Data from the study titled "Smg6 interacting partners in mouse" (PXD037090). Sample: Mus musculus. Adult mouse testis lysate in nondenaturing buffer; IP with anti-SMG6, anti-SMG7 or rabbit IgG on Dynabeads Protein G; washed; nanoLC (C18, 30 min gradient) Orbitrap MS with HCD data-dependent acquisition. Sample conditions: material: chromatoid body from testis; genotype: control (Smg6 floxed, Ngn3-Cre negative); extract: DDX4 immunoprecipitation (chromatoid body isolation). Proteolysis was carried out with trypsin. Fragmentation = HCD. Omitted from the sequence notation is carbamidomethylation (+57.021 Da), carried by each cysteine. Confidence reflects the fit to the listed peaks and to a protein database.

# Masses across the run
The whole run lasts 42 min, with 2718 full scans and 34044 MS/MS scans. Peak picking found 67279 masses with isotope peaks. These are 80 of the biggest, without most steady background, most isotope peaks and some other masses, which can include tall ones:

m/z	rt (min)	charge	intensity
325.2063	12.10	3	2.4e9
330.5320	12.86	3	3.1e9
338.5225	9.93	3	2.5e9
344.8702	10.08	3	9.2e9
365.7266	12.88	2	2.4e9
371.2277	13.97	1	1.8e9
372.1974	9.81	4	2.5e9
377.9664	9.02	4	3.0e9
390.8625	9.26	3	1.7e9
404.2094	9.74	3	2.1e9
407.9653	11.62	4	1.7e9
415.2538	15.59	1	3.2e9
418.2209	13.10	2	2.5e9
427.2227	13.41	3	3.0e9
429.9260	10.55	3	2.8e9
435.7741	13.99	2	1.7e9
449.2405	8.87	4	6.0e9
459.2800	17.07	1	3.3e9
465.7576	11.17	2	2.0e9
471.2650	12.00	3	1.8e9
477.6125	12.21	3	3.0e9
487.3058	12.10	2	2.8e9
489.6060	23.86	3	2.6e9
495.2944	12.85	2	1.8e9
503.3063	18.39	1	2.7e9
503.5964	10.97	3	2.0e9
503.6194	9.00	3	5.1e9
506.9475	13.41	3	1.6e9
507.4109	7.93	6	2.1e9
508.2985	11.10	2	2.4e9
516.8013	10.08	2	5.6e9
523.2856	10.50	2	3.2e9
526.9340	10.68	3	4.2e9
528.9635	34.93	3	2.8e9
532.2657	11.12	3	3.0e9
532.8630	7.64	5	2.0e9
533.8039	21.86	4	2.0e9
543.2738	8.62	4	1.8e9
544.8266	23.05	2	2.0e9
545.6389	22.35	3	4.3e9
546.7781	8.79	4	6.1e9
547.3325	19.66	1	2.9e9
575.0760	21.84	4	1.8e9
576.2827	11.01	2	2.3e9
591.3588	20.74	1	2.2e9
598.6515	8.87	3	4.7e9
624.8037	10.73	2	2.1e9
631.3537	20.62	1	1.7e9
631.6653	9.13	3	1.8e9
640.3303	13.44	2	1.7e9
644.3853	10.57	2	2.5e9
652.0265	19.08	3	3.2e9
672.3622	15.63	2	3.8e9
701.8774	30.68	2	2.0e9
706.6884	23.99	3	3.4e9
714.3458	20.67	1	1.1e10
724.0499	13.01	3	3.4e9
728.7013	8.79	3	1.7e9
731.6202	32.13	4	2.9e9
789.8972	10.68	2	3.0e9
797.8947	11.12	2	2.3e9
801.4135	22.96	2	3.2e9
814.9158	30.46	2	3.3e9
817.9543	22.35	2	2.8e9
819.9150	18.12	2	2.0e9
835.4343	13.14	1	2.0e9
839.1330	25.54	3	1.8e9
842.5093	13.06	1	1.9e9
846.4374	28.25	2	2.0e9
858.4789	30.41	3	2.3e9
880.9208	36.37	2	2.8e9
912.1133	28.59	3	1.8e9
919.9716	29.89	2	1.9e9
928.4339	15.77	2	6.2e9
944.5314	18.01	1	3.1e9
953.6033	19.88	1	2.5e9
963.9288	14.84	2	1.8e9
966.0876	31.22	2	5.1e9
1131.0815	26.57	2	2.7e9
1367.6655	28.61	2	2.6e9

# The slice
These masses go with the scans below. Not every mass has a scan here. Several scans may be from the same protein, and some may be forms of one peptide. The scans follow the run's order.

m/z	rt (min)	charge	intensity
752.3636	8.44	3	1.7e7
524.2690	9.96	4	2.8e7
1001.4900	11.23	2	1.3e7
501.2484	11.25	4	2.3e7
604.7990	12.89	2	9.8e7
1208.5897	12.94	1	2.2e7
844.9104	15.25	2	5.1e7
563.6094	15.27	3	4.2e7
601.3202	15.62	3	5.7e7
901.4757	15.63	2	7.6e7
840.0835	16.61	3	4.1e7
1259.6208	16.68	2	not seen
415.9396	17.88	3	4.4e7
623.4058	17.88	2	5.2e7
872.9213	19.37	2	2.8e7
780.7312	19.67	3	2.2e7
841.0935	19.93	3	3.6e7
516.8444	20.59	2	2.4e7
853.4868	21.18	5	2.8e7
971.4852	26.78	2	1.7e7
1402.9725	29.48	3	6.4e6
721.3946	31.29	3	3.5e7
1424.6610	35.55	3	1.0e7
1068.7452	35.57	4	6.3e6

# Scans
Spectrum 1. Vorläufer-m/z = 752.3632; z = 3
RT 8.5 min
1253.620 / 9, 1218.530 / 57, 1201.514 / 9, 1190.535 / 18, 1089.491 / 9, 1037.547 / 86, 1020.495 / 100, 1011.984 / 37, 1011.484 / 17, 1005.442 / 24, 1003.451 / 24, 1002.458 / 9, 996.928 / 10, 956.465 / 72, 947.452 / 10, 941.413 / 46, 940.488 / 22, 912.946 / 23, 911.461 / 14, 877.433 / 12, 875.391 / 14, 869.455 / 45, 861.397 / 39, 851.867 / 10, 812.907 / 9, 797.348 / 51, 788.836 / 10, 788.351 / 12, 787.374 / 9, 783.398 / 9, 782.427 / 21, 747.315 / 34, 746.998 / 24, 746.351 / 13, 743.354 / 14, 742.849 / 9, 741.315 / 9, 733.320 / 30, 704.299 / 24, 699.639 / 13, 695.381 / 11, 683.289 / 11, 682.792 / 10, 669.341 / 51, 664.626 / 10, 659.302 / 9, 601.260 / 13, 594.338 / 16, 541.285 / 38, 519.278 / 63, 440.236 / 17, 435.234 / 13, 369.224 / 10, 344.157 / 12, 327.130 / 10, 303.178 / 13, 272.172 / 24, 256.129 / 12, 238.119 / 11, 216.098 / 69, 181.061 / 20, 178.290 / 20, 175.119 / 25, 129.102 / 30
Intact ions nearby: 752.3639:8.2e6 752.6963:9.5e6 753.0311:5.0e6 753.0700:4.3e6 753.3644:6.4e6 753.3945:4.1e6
Matched peaks: y_1 (175.119) | y_3 (303.178) | y_4 (440.236) | y_5 (541.285) | y_6 (669.341) | y_7 (782.427) | y_8 (869.455) | y_8(2+) (435.234) | y_9 (940.488) | y_10 (1037.547) | y_10(2+) (519.278) | y_12 (1253.620) | y_15(2+) (812.907) | y_16(2+) (877.433) | y_17(2+) (912.946) | y_18(2+) (956.465) | y_19(2+) (1020.495) | b_2 (216.098) | b_3 (344.157) | b_7 (787.374) | b_9 (1002.458) | b_10 (1089.491) | b_11 (1218.530) | y_18-H2O(2+) (947.452) | y_19-H2O(2+) (1011.484) | y_19-NH3(2+) (1011.984) | b_3-NH3 (327.130) | b_11-NH3 (1201.514) | b_11-NH3(2+) (601.260) | a_11 (1190.535) | int PAS-H2O (238.119) | int PAS (256.129)
Sequence: SQQSAERSQSEPASIQTHAGR [99%]
Protein: Tudor domain-containing protein 5 (Tdrd5, Q5VCS6)

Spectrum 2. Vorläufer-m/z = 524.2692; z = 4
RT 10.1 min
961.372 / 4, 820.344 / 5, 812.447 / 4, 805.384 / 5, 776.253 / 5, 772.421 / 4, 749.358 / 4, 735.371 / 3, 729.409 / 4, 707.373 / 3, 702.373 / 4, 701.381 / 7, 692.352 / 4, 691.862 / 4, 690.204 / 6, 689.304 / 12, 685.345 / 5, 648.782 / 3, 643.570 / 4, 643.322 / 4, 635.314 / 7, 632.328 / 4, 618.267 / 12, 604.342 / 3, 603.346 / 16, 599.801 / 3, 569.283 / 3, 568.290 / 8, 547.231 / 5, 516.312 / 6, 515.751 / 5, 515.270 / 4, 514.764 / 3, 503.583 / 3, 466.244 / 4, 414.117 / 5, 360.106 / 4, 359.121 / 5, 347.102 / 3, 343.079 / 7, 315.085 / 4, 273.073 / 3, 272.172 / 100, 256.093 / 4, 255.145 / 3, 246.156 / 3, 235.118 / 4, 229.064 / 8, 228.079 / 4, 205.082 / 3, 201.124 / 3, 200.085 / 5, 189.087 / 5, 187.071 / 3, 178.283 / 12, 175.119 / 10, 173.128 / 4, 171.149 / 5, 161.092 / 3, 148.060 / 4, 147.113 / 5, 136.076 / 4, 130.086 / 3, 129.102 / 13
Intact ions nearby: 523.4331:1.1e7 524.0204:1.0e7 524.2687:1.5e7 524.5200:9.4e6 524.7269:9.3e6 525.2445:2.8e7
Matched peaks: y_1 (175.119) | y_10(2+) (568.290) | b_5 (466.244) | b_8 (749.358) | b_13-H2O(2+) (635.314)
Sequence: GGIHTPEGPIAQEKNTSTTR [60%] or something unlisted [40%]
Protein: Tudor domain-containing protein 5 (Tdrd5, Q5VCS6), if the peptide is right

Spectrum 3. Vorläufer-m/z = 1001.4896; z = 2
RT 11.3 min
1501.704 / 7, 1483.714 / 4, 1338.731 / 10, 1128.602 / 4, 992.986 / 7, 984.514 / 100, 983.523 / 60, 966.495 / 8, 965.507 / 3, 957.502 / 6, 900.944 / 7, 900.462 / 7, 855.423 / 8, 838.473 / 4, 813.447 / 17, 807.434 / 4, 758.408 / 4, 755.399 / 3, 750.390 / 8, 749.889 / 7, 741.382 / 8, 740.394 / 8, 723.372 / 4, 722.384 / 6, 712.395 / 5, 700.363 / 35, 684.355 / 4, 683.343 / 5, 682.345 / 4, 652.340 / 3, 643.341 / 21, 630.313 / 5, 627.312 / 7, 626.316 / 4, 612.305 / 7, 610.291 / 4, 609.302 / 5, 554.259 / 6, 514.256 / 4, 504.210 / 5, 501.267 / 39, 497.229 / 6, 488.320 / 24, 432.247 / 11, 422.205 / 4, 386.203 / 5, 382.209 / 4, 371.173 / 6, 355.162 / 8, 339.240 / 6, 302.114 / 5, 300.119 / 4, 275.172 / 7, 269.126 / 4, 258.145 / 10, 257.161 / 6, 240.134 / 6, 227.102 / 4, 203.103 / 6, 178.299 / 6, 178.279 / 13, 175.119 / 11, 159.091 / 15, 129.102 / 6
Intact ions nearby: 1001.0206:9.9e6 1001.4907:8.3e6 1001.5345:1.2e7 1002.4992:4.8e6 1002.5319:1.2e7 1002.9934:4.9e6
Matched peaks: y_2 (275.172) | y_4 (501.267) | y_5 (630.313) | y_6 (758.408) | y_9 (1128.602) | y_11 (1338.731) | y_12(2+) (749.889) | b_2 (203.103) | b_4 (504.210) | b_12 (1501.704) | y_1-H2O (129.102) | y_2-H2O (257.161) | y_2-NH3 (258.145) | y_3-H2O (386.203) | y_5-H2O (612.305) | y_6-H2O (740.394) | y_6-NH3 (741.382) | b_3-H2O (371.173) | b_12-H2O (1483.714) | precursor-NH3(2+) (992.986) | int PLK (339.240) | int PEQ (355.162) | W immonium (159.091) | y_12(2+)+i (750.390)
Sequence: TTWDCPLKNQKEPEQK [99%]
Protein: Tudor domain-containing protein 5 (Tdrd5, Q5VCS6)

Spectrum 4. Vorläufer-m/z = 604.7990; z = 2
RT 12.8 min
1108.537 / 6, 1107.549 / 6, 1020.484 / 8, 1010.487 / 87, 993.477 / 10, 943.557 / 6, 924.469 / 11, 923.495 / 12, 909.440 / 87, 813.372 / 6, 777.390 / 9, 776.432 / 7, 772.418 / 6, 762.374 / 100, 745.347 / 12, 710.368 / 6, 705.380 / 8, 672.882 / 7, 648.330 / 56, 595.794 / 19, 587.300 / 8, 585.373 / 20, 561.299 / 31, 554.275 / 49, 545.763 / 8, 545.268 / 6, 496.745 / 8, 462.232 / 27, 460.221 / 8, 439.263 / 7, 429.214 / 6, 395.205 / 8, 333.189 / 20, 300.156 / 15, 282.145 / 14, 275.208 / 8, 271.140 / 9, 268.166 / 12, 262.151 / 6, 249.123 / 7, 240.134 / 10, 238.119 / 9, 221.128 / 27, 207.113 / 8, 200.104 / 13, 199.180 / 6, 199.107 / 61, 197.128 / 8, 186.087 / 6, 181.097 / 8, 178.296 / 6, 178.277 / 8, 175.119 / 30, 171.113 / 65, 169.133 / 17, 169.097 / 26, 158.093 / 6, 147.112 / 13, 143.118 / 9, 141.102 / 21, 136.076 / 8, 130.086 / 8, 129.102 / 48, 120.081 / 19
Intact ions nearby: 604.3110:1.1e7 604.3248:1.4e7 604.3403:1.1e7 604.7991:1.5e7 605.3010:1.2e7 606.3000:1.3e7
Matched peaks: y_1 (175.119) | y_2 (262.151) | y_3 (333.189) | y_4 (462.232) | y_5 (561.299) | y_6 (648.330) | y_7 (762.374) | y_8 (909.440) | y_9 (1010.487) | y_10 (1107.549) | y_10(2+) (554.275) | b_2 (199.107) | b_3 (300.156) | y_1-NH3 (158.093) | y_7-NH3 (745.347) | y_9-H2O(2+) (496.745) | y_10-H2O(2+) (545.268) | y_10-NH3(2+) (545.763) | b_2-H2O (181.097) | b_3-H2O (282.145) | b_4-H2O (429.214) | a_2 (171.113) | precursor-H2O(2+) (595.794) | int TF-CO (221.128) | int TF (249.123) | int PTFN (460.221) | F immonium (120.081)
Sequence: TPTFNSVEASR [99%]
Protein: Tudor domain-containing protein 5 (Tdrd5, Q5VCS6)

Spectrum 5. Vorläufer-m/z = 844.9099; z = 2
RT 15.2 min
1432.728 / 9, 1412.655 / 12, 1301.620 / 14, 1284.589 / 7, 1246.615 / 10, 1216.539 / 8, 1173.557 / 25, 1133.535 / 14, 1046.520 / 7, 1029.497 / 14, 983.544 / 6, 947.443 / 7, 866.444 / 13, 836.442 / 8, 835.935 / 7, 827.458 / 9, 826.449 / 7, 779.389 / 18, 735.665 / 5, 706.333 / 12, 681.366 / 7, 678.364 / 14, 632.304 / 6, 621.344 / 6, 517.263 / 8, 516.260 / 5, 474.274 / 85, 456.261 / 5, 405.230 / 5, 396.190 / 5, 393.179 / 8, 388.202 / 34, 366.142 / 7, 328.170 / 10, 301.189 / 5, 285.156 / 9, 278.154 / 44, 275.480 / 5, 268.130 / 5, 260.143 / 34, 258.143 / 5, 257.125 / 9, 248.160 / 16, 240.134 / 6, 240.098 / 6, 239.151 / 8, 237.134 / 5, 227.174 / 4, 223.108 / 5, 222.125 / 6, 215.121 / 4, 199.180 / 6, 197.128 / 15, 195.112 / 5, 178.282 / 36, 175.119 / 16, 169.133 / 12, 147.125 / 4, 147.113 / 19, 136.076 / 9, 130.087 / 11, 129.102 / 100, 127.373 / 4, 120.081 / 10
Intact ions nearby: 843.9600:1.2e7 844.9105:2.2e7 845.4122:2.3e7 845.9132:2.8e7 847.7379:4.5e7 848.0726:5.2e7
Matched peaks: y_1 (147.113) | y_2 (278.154) | y_4 (474.274) | y_5 (621.344) | y_6 (678.364) | y_8 (866.444) | y_11 (1173.557) | y_12 (1301.620) | y_14(2+) (779.389) | b_2 (260.143) | b_3 (388.202) | b_4 (516.260) | b_13(2+) (706.333) | y_1-H2O (129.102) | y_1-NH3 (130.087) | y_4-H2O (456.261) | y_12-NH3 (1284.589) | y_13-NH3 (1412.655) | int PV-CO (169.133) | int PV (197.128) | int QQ (257.125) | int PVM (328.170) | int STGF (393.179) | F immonium (120.081) | Y immonium (136.076)
Sequence: MKQQGSYSTGFPVMK [99%]
Protein: Tudor domain-containing protein 5 (Tdrd5, Q5VCS6)

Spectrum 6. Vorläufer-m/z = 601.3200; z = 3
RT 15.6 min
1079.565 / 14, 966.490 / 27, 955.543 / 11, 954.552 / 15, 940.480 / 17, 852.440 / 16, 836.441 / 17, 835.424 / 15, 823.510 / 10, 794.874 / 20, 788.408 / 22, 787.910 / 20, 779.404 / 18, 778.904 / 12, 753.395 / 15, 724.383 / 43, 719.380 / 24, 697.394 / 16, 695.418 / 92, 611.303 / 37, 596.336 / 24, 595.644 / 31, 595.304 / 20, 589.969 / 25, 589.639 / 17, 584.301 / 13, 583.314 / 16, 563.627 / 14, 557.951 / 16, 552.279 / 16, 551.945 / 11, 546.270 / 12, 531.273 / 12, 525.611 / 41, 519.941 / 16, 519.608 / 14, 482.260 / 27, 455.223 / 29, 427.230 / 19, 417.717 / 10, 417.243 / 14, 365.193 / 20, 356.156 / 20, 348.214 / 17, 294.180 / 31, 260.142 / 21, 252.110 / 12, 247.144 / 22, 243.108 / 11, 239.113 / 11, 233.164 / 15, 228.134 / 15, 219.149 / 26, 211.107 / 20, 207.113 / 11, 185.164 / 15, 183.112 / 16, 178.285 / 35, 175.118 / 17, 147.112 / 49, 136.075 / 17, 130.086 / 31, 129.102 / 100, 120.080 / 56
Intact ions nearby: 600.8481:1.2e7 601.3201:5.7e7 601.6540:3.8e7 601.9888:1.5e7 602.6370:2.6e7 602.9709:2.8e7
Matched peaks: y_1 (147.112) | y_2 (294.180) | y_4 (482.260) | y_5 (611.303) | y_6 (724.383) | y_7 (852.440) | y_8 (966.490) | y_9 (1079.565) | y_12(2+) (719.380) | y_13(2+) (787.910) | y_13(3+) (525.611) | y_14(3+) (563.627) | b_2 (228.134) | b_3 (365.193) | y_1-H2O (129.102) | y_1-NH3 (130.086) | y_7-NH3 (835.424) | y_7-H2O(2+) (417.717) | y_13-H2O(2+) (778.904) | y_13-NH3(2+) (779.404) | b_2-NH3 (211.107) | b_9-NH3(2+) (531.273) | precursor-NH3(3+) (595.644) | F immonium (120.080) | y_13(2+)+i (788.408)
Sequence: LNHTEKLNQLESTFK [99%]
Protein: Tudor domain-containing protein 5 (Tdrd5, Q5VCS6)

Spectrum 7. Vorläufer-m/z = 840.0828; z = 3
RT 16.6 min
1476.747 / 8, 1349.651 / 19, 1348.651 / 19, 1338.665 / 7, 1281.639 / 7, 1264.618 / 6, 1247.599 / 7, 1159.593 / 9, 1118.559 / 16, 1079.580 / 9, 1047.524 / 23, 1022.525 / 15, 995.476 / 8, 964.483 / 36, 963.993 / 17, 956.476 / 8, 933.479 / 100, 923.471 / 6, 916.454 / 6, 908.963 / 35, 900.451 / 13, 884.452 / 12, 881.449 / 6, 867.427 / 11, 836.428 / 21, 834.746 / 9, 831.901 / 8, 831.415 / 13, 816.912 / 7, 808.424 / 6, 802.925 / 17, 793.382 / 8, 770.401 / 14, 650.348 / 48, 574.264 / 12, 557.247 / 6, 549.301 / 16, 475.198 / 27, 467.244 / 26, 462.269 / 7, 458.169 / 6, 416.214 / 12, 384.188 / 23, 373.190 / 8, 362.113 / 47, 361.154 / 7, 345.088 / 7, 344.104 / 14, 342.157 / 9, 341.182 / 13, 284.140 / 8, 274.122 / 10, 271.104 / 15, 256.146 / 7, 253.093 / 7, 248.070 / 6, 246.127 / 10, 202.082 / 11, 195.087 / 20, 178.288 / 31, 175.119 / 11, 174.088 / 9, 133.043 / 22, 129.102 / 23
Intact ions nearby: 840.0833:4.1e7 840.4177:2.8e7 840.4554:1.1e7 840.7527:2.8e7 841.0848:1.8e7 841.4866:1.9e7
Matched peaks: y_1 (175.119) | y_4 (462.269) | y_5 (549.301) | y_6 (650.348) | y_7 (836.428) | y_8 (933.479) | y_8(2+) (467.244) | y_9 (1047.524) | y_10 (1118.559) | y_11 (1247.599) | y_12 (1348.651) | y_13 (1476.747) | y_14(2+) (802.925) | y_16(2+) (908.963) | y_18(2+) (1022.525) | b_2 (202.082) | b_3 (362.113) | b_4 (475.198) | b_5 (574.264) | b_14(2+) (793.382) | y_8-NH3 (916.454) | y_16-NH3(2+) (900.451) | y_17-H2O(2+) (963.993) | y_17-NH3(2+) (964.483) | b_3-H2O (344.104) | b_3-NH3 (345.088) | b_4-NH3 (458.169) | a_2 (174.088) | int CL-CO (246.127) | int SC (248.070) | int PW-CO (256.146) | int CL (274.122) | int PW (284.140) | int PDK (341.182) | int SCL (361.154) | int CLV (373.190) | C(cam) immonium (133.043) | y_12+i (1349.651)
Sequence: NSCLVQPDKKTEANPWTSSLSR [99%]
Protein: Tudor domain-containing protein 5 (Tdrd5, Q5VCS6)

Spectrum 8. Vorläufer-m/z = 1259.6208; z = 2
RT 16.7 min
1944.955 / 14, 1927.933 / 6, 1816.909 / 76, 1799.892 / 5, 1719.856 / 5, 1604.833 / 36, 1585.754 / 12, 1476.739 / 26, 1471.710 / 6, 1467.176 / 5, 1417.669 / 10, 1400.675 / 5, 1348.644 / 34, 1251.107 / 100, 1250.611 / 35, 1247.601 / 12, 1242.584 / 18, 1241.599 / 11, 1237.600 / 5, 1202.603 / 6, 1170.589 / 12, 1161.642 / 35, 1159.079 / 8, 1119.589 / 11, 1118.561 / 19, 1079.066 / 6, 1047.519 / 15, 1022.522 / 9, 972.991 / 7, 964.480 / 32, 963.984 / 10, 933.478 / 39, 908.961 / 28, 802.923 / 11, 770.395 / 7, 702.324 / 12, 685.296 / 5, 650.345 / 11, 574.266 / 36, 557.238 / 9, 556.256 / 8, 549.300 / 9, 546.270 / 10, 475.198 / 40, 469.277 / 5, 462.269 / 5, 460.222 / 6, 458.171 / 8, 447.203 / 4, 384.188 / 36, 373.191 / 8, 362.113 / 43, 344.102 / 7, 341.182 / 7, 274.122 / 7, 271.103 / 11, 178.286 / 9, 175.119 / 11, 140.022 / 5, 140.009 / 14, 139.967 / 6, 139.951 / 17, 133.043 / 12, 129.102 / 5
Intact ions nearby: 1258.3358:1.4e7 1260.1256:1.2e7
The same neutral mass as scan 7, at another charge and at about the same time. Recurring here: scan 7's y_9, y_10, y_11, y_12, y_13, y_14(2+), y_16(2+) and y_18(2+).
Matched peaks: y_1 (175.119) | y_4 (462.269) | y_5 (549.300) | y_6 (650.345) | y_8 (933.478) | y_9 (1047.519) | y_10 (1118.561) | y_11 (1247.601) | y_12 (1348.644) | y_13 (1476.739) | y_14 (1604.833) | y_14(2+) (802.923) | y_15 (1719.856) | y_16 (1816.909) | y_16(2+) (908.961) | y_17 (1944.955) | y_17(2+) (972.991) | y_18(2+) (1022.522) | y_19(2+) (1079.066) | y_20(2+) (1159.079) | y_21(2+) (1202.603) | b_3 (362.113) | b_4 (475.198) | b_5 (574.266) | b_6 (702.324) | b_10 (1170.589) | b_12 (1400.675) | b_13 (1471.710) | b_14 (1585.754) | y_16-NH3 (1799.892) | y_17-NH3 (1927.933) | y_17-H2O(2+) (963.984) | y_17-NH3(2+) (964.480) | b_3-H2O (344.102) | b_4-NH3 (458.171) | b_5-H2O (556.256) | b_5-NH3 (557.238) | b_6-NH3 (685.296) | a_4 (447.203) | a_5 (546.270) | precursor-H2O(2+) (1250.611) | precursor-NH3(2+) (1251.107) | int CL (274.122) | int PDK (341.182) | int CLV (373.191) | int SCLV (460.222) | int PDKK (469.277) | C(cam) immonium (133.043)
Sequence: NSCLVQPDKKTEANPWTSSLSR [99%]
Protein: Tudor domain-containing protein 5 (Tdrd5, Q5VCS6)

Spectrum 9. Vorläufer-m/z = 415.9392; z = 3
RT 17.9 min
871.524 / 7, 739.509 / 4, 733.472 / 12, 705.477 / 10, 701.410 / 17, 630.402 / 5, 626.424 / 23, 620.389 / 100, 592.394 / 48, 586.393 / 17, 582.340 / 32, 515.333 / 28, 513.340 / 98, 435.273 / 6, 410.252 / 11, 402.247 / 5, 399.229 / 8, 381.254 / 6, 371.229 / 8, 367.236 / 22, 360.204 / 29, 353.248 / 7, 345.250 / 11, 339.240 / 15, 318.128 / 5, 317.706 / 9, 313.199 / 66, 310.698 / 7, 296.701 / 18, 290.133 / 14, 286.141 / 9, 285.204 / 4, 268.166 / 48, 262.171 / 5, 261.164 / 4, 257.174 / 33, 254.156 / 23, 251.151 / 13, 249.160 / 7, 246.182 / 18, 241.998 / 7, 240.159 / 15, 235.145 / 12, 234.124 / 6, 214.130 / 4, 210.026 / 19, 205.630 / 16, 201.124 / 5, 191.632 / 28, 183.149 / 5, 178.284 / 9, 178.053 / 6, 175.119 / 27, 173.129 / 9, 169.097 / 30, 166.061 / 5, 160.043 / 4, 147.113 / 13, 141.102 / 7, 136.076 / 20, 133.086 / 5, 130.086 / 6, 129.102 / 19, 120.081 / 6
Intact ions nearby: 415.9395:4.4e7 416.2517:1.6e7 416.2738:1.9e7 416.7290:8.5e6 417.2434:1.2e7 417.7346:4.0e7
Matched peaks: y_1 (147.113) | y_2 (246.182) | y_3 (345.250) | y_3(2+) (173.129) | y_5 (513.340) | y_5(2+) (257.174) | y_6 (626.424) | y_7 (739.509) | b_2 (214.130) | b_3 (313.199) | b_4 (410.252) | b_4(2+) (205.630) | b_5(2+) (254.156) | b_6 (620.389) | b_6(2+) (310.698) | b_7 (733.472) | b_7(2+) (367.236) | y_1-H2O (129.102) | y_1-NH3 (130.086) | a_3 (285.204) | a_6 (592.394) | a_7 (705.477) | int PA-CO (141.102) | int PA (169.097) | int PAV (268.166) | int LPAV (381.254)
Sequence: GRVPPILPAVVK [99%]
Protein: Tudor domain-containing protein 5 (Tdrd5, Q5VCS6)

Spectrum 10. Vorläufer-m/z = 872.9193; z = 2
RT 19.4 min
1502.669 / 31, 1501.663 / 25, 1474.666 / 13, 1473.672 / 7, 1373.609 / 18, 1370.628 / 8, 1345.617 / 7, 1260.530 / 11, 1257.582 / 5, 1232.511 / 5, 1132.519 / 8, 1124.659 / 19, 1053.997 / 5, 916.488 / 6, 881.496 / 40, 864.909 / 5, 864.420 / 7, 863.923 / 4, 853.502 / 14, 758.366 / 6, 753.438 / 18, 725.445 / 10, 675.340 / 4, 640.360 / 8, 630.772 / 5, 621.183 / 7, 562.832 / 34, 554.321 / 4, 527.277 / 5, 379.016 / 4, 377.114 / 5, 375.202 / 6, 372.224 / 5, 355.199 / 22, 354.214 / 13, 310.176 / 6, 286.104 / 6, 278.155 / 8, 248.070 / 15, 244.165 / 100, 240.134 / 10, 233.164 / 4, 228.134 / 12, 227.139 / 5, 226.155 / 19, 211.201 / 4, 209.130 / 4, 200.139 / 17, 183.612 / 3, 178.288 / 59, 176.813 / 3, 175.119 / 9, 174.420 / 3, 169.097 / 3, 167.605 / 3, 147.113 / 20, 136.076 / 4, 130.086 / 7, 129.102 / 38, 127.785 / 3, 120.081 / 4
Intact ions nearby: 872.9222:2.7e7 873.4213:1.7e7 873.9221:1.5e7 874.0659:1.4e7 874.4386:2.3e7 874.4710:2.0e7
Matched peaks: y_1 (147.113) | y_2 (244.165) | y_3 (372.224) | y_9 (1124.659) | y_9(2+) (562.832) | b_2 (248.070) | b_3 (377.114) | b_5 (621.183) | b_10 (1260.530) | b_10(2+) (630.772) | b_11 (1373.609) | b_12 (1501.663) | y_1-H2O (129.102) | y_1-NH3 (130.086) | y_2-H2O (226.155) | y_2-NH3 (227.139) | y_3-H2O (354.214) | y_3-NH3 (355.199) | y_7-H2O (853.502) | y_9-NH3(2+) (554.321) | a_11 (1345.617) | a_12 (1473.672) | precursor-H2O(2+) (863.923) | int PRWSI (640.360) | int PRWSIL (753.438) | precursor-H2O(2+)+i (864.420) | b_12+i (1502.669)
Sequence: SCEEDPRWSILQPK [99%]
Protein: Tudor domain-containing protein 5 (Tdrd5, Q5VCS6)

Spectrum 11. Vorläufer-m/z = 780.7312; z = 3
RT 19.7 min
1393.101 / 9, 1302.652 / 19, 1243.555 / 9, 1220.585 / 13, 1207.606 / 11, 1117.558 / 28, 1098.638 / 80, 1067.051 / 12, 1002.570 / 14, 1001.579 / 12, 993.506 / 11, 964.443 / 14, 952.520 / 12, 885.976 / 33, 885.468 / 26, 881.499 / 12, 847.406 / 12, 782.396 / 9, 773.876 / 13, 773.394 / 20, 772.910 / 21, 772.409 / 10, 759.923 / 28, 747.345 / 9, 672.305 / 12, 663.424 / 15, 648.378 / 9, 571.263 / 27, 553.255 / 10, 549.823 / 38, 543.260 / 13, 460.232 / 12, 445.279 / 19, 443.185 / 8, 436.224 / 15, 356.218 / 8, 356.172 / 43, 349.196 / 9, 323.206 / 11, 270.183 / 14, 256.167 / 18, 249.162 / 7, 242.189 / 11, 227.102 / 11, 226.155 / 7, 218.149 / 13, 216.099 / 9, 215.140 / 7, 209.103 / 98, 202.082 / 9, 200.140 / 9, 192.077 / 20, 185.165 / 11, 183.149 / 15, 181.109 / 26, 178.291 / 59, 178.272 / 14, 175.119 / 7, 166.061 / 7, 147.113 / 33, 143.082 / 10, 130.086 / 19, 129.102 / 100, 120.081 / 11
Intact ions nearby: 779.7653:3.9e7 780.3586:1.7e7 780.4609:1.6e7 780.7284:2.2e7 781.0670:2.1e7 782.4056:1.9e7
Matched peaks: y_1 (147.113) | y_2 (218.149) | y_3 (349.196) | y_4 (436.224) | y_6 (648.378) | y_9 (1001.579) | y_10 (1098.638) | y_10(2+) (549.823) | y_16(2+) (885.468) | b_2 (209.103) | b_3 (356.172) | b_5 (571.263) | y_1-H2O (129.102) | y_1-NH3 (130.086) | y_2-H2O (200.140) | b_5-H2O (553.255) | b_14-H2O(2+) (773.876) | a_2 (181.109) | int PPK (323.206) | int PISNM (543.260) | int PPKQVL (663.424) | int PISNME (672.305) | F immonium (120.081) | y_16(2+)+i (885.976)
Sequence: AHFSQPISNMEPPKQVLSMAK [99%]
Protein: Tudor domain-containing protein 5 (Tdrd5, Q5VCS6)

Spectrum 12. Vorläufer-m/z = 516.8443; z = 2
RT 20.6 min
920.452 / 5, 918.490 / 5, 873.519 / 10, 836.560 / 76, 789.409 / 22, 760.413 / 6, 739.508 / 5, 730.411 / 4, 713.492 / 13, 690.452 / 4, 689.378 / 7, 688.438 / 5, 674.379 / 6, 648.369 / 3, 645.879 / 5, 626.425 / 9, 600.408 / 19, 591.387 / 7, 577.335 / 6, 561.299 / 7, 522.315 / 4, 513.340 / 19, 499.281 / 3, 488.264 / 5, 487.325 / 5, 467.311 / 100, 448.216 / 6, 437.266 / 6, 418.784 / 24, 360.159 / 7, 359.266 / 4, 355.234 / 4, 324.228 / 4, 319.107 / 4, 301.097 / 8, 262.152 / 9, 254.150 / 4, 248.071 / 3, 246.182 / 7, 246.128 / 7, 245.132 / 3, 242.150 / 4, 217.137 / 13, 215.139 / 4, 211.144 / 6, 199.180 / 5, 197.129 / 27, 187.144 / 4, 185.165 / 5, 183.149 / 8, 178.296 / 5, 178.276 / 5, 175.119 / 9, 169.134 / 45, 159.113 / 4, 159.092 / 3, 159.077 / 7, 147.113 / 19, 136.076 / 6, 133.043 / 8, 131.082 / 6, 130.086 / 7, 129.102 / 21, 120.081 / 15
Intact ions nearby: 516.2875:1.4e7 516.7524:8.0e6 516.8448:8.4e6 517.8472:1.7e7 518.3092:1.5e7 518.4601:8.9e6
Against scan 9, the neutral mass is about 213.12 Da lighter. Recurring here: scan 9's y_1, y_2, y_5, y_6 and y_7. Moved by the same mass: that scan's b_4 to 197.129 (b_2 here).
Matched peaks: y_1 (147.113) | y_2 (246.182) | y_5 (513.340) | y_6 (626.425) | y_7 (739.508) | y_8 (836.560) | y_8(2+) (418.784) | y_9(2+) (467.311) | b_2 (197.129) | b_7 (688.438) | y_1-H2O (129.102) | y_1-NH3 (130.086) | a_2 (169.134) | int PI-CO (183.149) | int PI (211.144) | int PIL (324.228) | int PILPAV (591.387)
Sequence: VPPILPAVVK [99%]
Protein: Tudor domain-containing protein 5 (Tdrd5, Q5VCS6)

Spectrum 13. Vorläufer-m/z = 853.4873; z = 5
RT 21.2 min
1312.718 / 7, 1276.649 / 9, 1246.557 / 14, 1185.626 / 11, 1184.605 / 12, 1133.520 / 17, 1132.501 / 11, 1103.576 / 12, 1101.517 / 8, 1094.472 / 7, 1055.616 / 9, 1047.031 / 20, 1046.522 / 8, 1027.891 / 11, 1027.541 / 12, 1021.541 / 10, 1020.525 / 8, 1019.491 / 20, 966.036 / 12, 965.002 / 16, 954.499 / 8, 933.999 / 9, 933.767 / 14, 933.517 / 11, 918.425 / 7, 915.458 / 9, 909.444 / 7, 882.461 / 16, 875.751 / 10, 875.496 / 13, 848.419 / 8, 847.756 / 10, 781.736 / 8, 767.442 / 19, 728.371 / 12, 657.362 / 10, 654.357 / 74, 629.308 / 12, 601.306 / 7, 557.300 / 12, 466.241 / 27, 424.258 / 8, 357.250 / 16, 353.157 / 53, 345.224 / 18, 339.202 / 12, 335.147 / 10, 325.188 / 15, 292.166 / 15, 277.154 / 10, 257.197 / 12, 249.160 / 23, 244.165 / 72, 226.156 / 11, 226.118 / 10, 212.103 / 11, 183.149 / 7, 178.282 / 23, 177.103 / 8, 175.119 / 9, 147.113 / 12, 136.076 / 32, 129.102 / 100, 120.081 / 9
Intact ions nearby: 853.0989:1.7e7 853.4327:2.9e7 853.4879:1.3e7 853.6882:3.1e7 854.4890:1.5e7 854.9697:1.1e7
Matched peaks: y_1 (175.119) | y_3 (345.224) | y_5 (557.300) | y_6 (654.357) | y_7 (767.442) | y_8 (882.461) | y_18(2+) (965.002) | b_2 (277.154) | a_2 (249.160) | int PNL (325.188) | int PLQ (339.202) | Y immonium (136.076)
Sequence: IYKKPNLVVKPLQLQVETNKPQLSLSVANHDIPPDAVR isolated at M+1 [60%] or something unlisted [40%]
Protein: Tudor domain-containing protein 5 (Tdrd5, Q5VCS6), if the peptide is right

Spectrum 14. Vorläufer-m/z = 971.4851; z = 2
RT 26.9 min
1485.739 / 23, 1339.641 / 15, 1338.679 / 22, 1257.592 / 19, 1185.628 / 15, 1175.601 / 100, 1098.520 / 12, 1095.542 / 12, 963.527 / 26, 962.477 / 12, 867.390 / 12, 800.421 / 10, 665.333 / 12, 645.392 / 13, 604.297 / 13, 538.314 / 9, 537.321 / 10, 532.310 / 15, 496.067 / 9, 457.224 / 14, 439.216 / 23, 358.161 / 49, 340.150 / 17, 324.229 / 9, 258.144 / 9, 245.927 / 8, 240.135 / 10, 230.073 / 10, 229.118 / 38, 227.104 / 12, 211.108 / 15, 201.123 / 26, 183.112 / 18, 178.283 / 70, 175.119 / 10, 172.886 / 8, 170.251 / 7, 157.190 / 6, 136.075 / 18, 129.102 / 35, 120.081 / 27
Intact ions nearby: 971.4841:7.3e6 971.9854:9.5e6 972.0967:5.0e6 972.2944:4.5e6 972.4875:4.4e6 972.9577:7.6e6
Matched peaks: y_5 (532.310) | y_6 (645.392) | y_9 (963.527) | y_11 (1175.601) | y_12 (1338.679) | y_13 (1485.739) | b_2 (229.118) | b_3 (358.161) | b_5 (604.297) | y_1-H2O (129.102) | y_2-NH3 (258.144) | b_2-H2O (211.108) | b_3-H2O (340.150) | b_4-H2O (439.216) | a_2 (201.123) | precursor-H2O(2+) (962.477) | F immonium (120.081) | Y immonium (136.075)
Sequence: EVEVFYPDFGNIGTVQK [99%]
Protein: Tudor domain-containing protein 5 (Tdrd5, Q5VCS6)

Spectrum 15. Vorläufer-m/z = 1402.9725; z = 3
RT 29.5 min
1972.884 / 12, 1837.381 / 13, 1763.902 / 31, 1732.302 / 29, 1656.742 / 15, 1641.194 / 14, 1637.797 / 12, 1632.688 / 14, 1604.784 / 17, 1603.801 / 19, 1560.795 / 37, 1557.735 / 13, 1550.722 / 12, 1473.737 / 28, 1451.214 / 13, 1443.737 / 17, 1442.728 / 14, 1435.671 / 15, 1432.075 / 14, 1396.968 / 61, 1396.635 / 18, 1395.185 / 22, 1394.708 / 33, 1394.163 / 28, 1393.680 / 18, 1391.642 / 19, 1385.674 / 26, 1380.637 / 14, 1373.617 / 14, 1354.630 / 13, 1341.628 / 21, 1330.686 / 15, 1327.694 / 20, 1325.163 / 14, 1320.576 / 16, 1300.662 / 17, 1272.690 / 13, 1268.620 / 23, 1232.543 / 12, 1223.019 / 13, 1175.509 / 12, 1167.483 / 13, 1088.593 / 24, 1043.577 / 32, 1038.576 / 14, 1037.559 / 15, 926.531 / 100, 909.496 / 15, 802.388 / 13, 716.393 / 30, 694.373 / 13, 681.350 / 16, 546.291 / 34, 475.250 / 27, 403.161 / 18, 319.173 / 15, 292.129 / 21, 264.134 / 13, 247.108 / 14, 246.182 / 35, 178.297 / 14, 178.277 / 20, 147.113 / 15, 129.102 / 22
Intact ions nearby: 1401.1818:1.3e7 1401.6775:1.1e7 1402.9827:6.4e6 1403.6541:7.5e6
Matched peaks: y_1 (147.113) | y_2 (246.182) | y_4 (475.250) | y_5 (546.291) | y_7 (716.393) | y_9 (926.531) | y_12 (1327.694) | y_13 (1442.728) | y_23(2+) (1341.628) | b_2 (292.129) | y_1-H2O (129.102) | y_9-NH3 (909.496) | y_10-NH3 (1037.559) | b_3-NH3 (403.161) | b_21-NH3(2+) (1223.019) | a_2 (264.134) | precursor-NH3(3+) (1396.635) | precursor-NH3(3+)+i (1396.968) | y_13+i (1443.737)
Sequence: QYQTGGEMAQKDWCFSTSKDIWDDSWQPLGLANDVK isolated at M+2 [85%] or something unlisted [15%]
Protein: Tudor domain-containing protein 5 (Tdrd5, Q5VCS6)

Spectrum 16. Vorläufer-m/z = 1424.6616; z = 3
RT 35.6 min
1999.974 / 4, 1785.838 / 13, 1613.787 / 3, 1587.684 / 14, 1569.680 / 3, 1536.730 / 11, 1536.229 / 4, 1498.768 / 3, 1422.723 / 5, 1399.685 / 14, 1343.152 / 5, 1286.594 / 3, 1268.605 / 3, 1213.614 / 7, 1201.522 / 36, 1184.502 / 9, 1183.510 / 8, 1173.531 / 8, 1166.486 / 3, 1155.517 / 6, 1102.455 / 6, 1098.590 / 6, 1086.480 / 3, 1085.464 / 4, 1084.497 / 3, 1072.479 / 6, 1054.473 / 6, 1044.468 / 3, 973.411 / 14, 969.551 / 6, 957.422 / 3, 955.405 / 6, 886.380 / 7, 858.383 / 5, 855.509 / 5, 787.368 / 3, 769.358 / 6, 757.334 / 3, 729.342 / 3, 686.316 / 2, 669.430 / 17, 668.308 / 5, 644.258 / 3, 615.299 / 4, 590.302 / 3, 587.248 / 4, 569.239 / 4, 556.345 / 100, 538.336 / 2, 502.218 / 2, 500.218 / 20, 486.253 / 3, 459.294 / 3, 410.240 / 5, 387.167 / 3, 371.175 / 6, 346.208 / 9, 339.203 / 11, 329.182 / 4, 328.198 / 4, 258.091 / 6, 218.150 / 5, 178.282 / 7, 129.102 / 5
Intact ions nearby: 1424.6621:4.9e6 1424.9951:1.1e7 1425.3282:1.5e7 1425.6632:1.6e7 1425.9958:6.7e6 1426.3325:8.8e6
Matched peaks: y_2 (218.150) | y_3 (346.208) | y_4 (459.294) | y_5 (556.345) | y_6 (669.430) | y_7 (855.509) | y_8 (969.551) | y_9 (1098.590) | y_10 (1213.614) | y_12 (1498.768) | y_13 (1613.787) | y_15 (1785.838) | y_17 (1999.974) | y_23(2+) (1343.152) | y_27(2+) (1536.229) | b_4 (486.253) | b_5 (615.299) | b_6 (729.342) | b_7 (858.383) | b_8 (973.411) | b_9 (1102.455) | b_10 (1201.522) | b_14 (1587.684) | y_1-H2O (129.102) | y_3-H2O (328.198) | y_3-NH3 (329.182) | b_3-H2O (339.203) | b_8-H2O (955.405) | b_10-H2O (1183.510) | b_10-NH3 (1184.502) | b_14-H2O (1569.680) | a_10 (1173.531) | int PC (258.091) | int PCL (371.175) | int PTGM (387.167) | int PLQA (410.240) | int PCLE (500.218) | int MPCL (502.218) | int PCLES (587.248) | int PCLESV (686.316) | y_27(2+)+i (1536.730)
Sequence: DLKEENEDEVPTGMPCLESVTIGDDVWDENWLPLQAK [99%]
Protein: Tudor domain-containing protein 5 (Tdrd5, Q5VCS6)

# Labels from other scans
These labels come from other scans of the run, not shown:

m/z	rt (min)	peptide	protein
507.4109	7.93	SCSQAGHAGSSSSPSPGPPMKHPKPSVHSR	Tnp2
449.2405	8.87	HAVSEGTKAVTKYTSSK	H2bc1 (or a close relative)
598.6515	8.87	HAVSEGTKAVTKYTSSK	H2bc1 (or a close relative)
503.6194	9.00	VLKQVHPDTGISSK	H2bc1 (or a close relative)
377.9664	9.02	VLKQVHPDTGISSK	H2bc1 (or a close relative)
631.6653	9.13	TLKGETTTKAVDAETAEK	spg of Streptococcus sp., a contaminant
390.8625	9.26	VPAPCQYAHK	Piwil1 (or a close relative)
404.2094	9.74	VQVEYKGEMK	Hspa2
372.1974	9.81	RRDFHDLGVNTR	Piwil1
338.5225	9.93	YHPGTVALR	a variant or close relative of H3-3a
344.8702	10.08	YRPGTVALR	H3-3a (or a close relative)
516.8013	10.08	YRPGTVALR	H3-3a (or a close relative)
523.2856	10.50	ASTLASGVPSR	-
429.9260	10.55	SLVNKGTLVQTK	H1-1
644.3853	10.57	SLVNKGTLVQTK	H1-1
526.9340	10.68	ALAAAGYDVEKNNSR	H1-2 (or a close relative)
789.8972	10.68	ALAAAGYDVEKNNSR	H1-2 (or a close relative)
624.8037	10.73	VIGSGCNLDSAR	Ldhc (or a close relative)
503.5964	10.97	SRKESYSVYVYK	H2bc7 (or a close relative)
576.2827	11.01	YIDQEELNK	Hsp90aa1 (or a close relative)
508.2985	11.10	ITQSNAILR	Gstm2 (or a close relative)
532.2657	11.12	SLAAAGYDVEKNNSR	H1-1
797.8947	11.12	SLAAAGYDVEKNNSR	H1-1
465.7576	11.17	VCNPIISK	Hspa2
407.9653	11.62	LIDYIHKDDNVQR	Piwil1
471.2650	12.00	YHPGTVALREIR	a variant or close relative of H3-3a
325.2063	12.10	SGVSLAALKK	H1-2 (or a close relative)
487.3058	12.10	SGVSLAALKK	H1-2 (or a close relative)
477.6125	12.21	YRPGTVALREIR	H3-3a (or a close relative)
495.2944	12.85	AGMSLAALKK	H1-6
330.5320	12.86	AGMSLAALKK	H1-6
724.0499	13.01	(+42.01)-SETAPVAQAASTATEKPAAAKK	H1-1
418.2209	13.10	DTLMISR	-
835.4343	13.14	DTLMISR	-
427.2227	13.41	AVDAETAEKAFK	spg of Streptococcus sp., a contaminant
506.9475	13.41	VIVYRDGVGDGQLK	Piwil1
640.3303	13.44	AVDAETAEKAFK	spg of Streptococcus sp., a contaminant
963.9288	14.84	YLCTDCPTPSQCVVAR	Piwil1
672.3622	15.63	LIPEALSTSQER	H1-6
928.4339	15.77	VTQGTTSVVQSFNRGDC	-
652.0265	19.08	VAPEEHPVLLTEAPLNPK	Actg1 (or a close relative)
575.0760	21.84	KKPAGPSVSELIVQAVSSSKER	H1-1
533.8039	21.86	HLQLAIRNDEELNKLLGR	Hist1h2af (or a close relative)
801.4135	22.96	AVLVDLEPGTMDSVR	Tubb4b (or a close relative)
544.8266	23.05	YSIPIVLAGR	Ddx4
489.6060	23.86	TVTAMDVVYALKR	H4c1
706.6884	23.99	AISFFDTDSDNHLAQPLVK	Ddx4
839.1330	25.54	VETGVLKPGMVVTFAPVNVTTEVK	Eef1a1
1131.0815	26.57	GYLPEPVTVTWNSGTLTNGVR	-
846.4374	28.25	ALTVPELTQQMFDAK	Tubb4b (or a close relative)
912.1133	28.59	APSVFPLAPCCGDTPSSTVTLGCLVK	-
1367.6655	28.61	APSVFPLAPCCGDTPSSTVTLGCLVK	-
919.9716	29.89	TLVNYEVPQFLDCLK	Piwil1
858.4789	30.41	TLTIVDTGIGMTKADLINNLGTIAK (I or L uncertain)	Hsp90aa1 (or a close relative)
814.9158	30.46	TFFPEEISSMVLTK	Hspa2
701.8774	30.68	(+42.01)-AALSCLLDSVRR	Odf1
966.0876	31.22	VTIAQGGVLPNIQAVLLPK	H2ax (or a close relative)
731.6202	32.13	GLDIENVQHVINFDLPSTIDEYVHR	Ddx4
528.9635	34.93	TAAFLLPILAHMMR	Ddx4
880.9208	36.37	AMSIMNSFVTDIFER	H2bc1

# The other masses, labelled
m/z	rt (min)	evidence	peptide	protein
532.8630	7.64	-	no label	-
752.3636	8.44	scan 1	SQQSAERSQSEPASIQTHAGR	Tdrd5
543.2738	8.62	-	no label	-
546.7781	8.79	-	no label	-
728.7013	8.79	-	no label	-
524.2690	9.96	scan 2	GGIHTPEGPIAQEKNTSTTR (uncertain)	Tdrd5, if the peptide is right
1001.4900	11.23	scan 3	TTWDCPLKNQKEPEQK	Tdrd5
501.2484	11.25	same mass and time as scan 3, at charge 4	TTWDCPLKNQKEPEQK	Tdrd5
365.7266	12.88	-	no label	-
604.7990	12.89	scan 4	TPTFNSVEASR	Tdrd5
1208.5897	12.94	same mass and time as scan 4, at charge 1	TPTFNSVEASR	Tdrd5
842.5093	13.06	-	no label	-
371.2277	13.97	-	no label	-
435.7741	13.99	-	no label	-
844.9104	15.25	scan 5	MKQQGSYSTGFPVMK	Tdrd5
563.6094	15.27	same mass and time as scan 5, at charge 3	MKQQGSYSTGFPVMK	Tdrd5
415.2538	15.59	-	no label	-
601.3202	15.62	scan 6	LNHTEKLNQLESTFK	Tdrd5
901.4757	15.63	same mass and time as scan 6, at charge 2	LNHTEKLNQLESTFK	Tdrd5
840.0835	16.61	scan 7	NSCLVQPDKKTEANPWTSSLSR	Tdrd5
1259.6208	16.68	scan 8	NSCLVQPDKKTEANPWTSSLSR	Tdrd5
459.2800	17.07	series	likely an ethoxylated polymer, one of a series 44.026 Da apart in neutral mass	-
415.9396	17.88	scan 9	GRVPPILPAVVK	Tdrd5
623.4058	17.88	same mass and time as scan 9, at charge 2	GRVPPILPAVVK	Tdrd5
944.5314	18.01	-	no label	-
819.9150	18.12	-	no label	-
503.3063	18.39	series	likely an ethoxylated polymer, one of a series 44.026 Da apart in neutral mass	-
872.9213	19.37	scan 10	SCEEDPRWSILQPK	Tdrd5
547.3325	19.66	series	likely an ethoxylated polymer, one of a series 44.026 Da apart in neutral mass	-
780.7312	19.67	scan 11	AHFSQPISNMEPPKQVLSMAK	Tdrd5
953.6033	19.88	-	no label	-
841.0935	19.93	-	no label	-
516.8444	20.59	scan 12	VPPILPAVVK	Tdrd5
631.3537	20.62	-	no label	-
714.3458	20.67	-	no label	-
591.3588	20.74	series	likely an ethoxylated polymer, one of a series 44.026 Da apart in neutral mass	-
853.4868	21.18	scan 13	IYKKPNLVVKPLQLQVETNKPQLSLSVANHDIPPDAVR isolated at M+1 (uncertain)	Tdrd5, if the peptide is right
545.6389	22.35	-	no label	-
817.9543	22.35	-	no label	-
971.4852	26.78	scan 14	EVEVFYPDFGNIGTVQK	Tdrd5
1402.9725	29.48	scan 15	QYQTGGEMAQKDWCFSTSKDIWDDSWQPLGLANDVK isolated at M+2	Tdrd5
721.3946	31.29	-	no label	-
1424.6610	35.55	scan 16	DLKEENEDEVPTGMPCLESVTIGDDVWDENWLPLQAK	Tdrd5
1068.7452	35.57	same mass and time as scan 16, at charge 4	DLKEENEDEVPTGMPCLESVTIGDDVWDENWLPLQAK	Tdrd5

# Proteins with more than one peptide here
- Scans 1, 3, 4, 5, 6, 7, 8, 9, 10, 11, 12, 14, 15 and 16: 13 peptides of Tudor domain-containing protein 5 (Tdrd5, Q5VCS6). These scans cover residues 120-131, 218-279, 380-401, 412-427, 563-579, 753-803, 824-859 and 908-928 of its 1040 residues. Scans 2 and 13 may belong here too.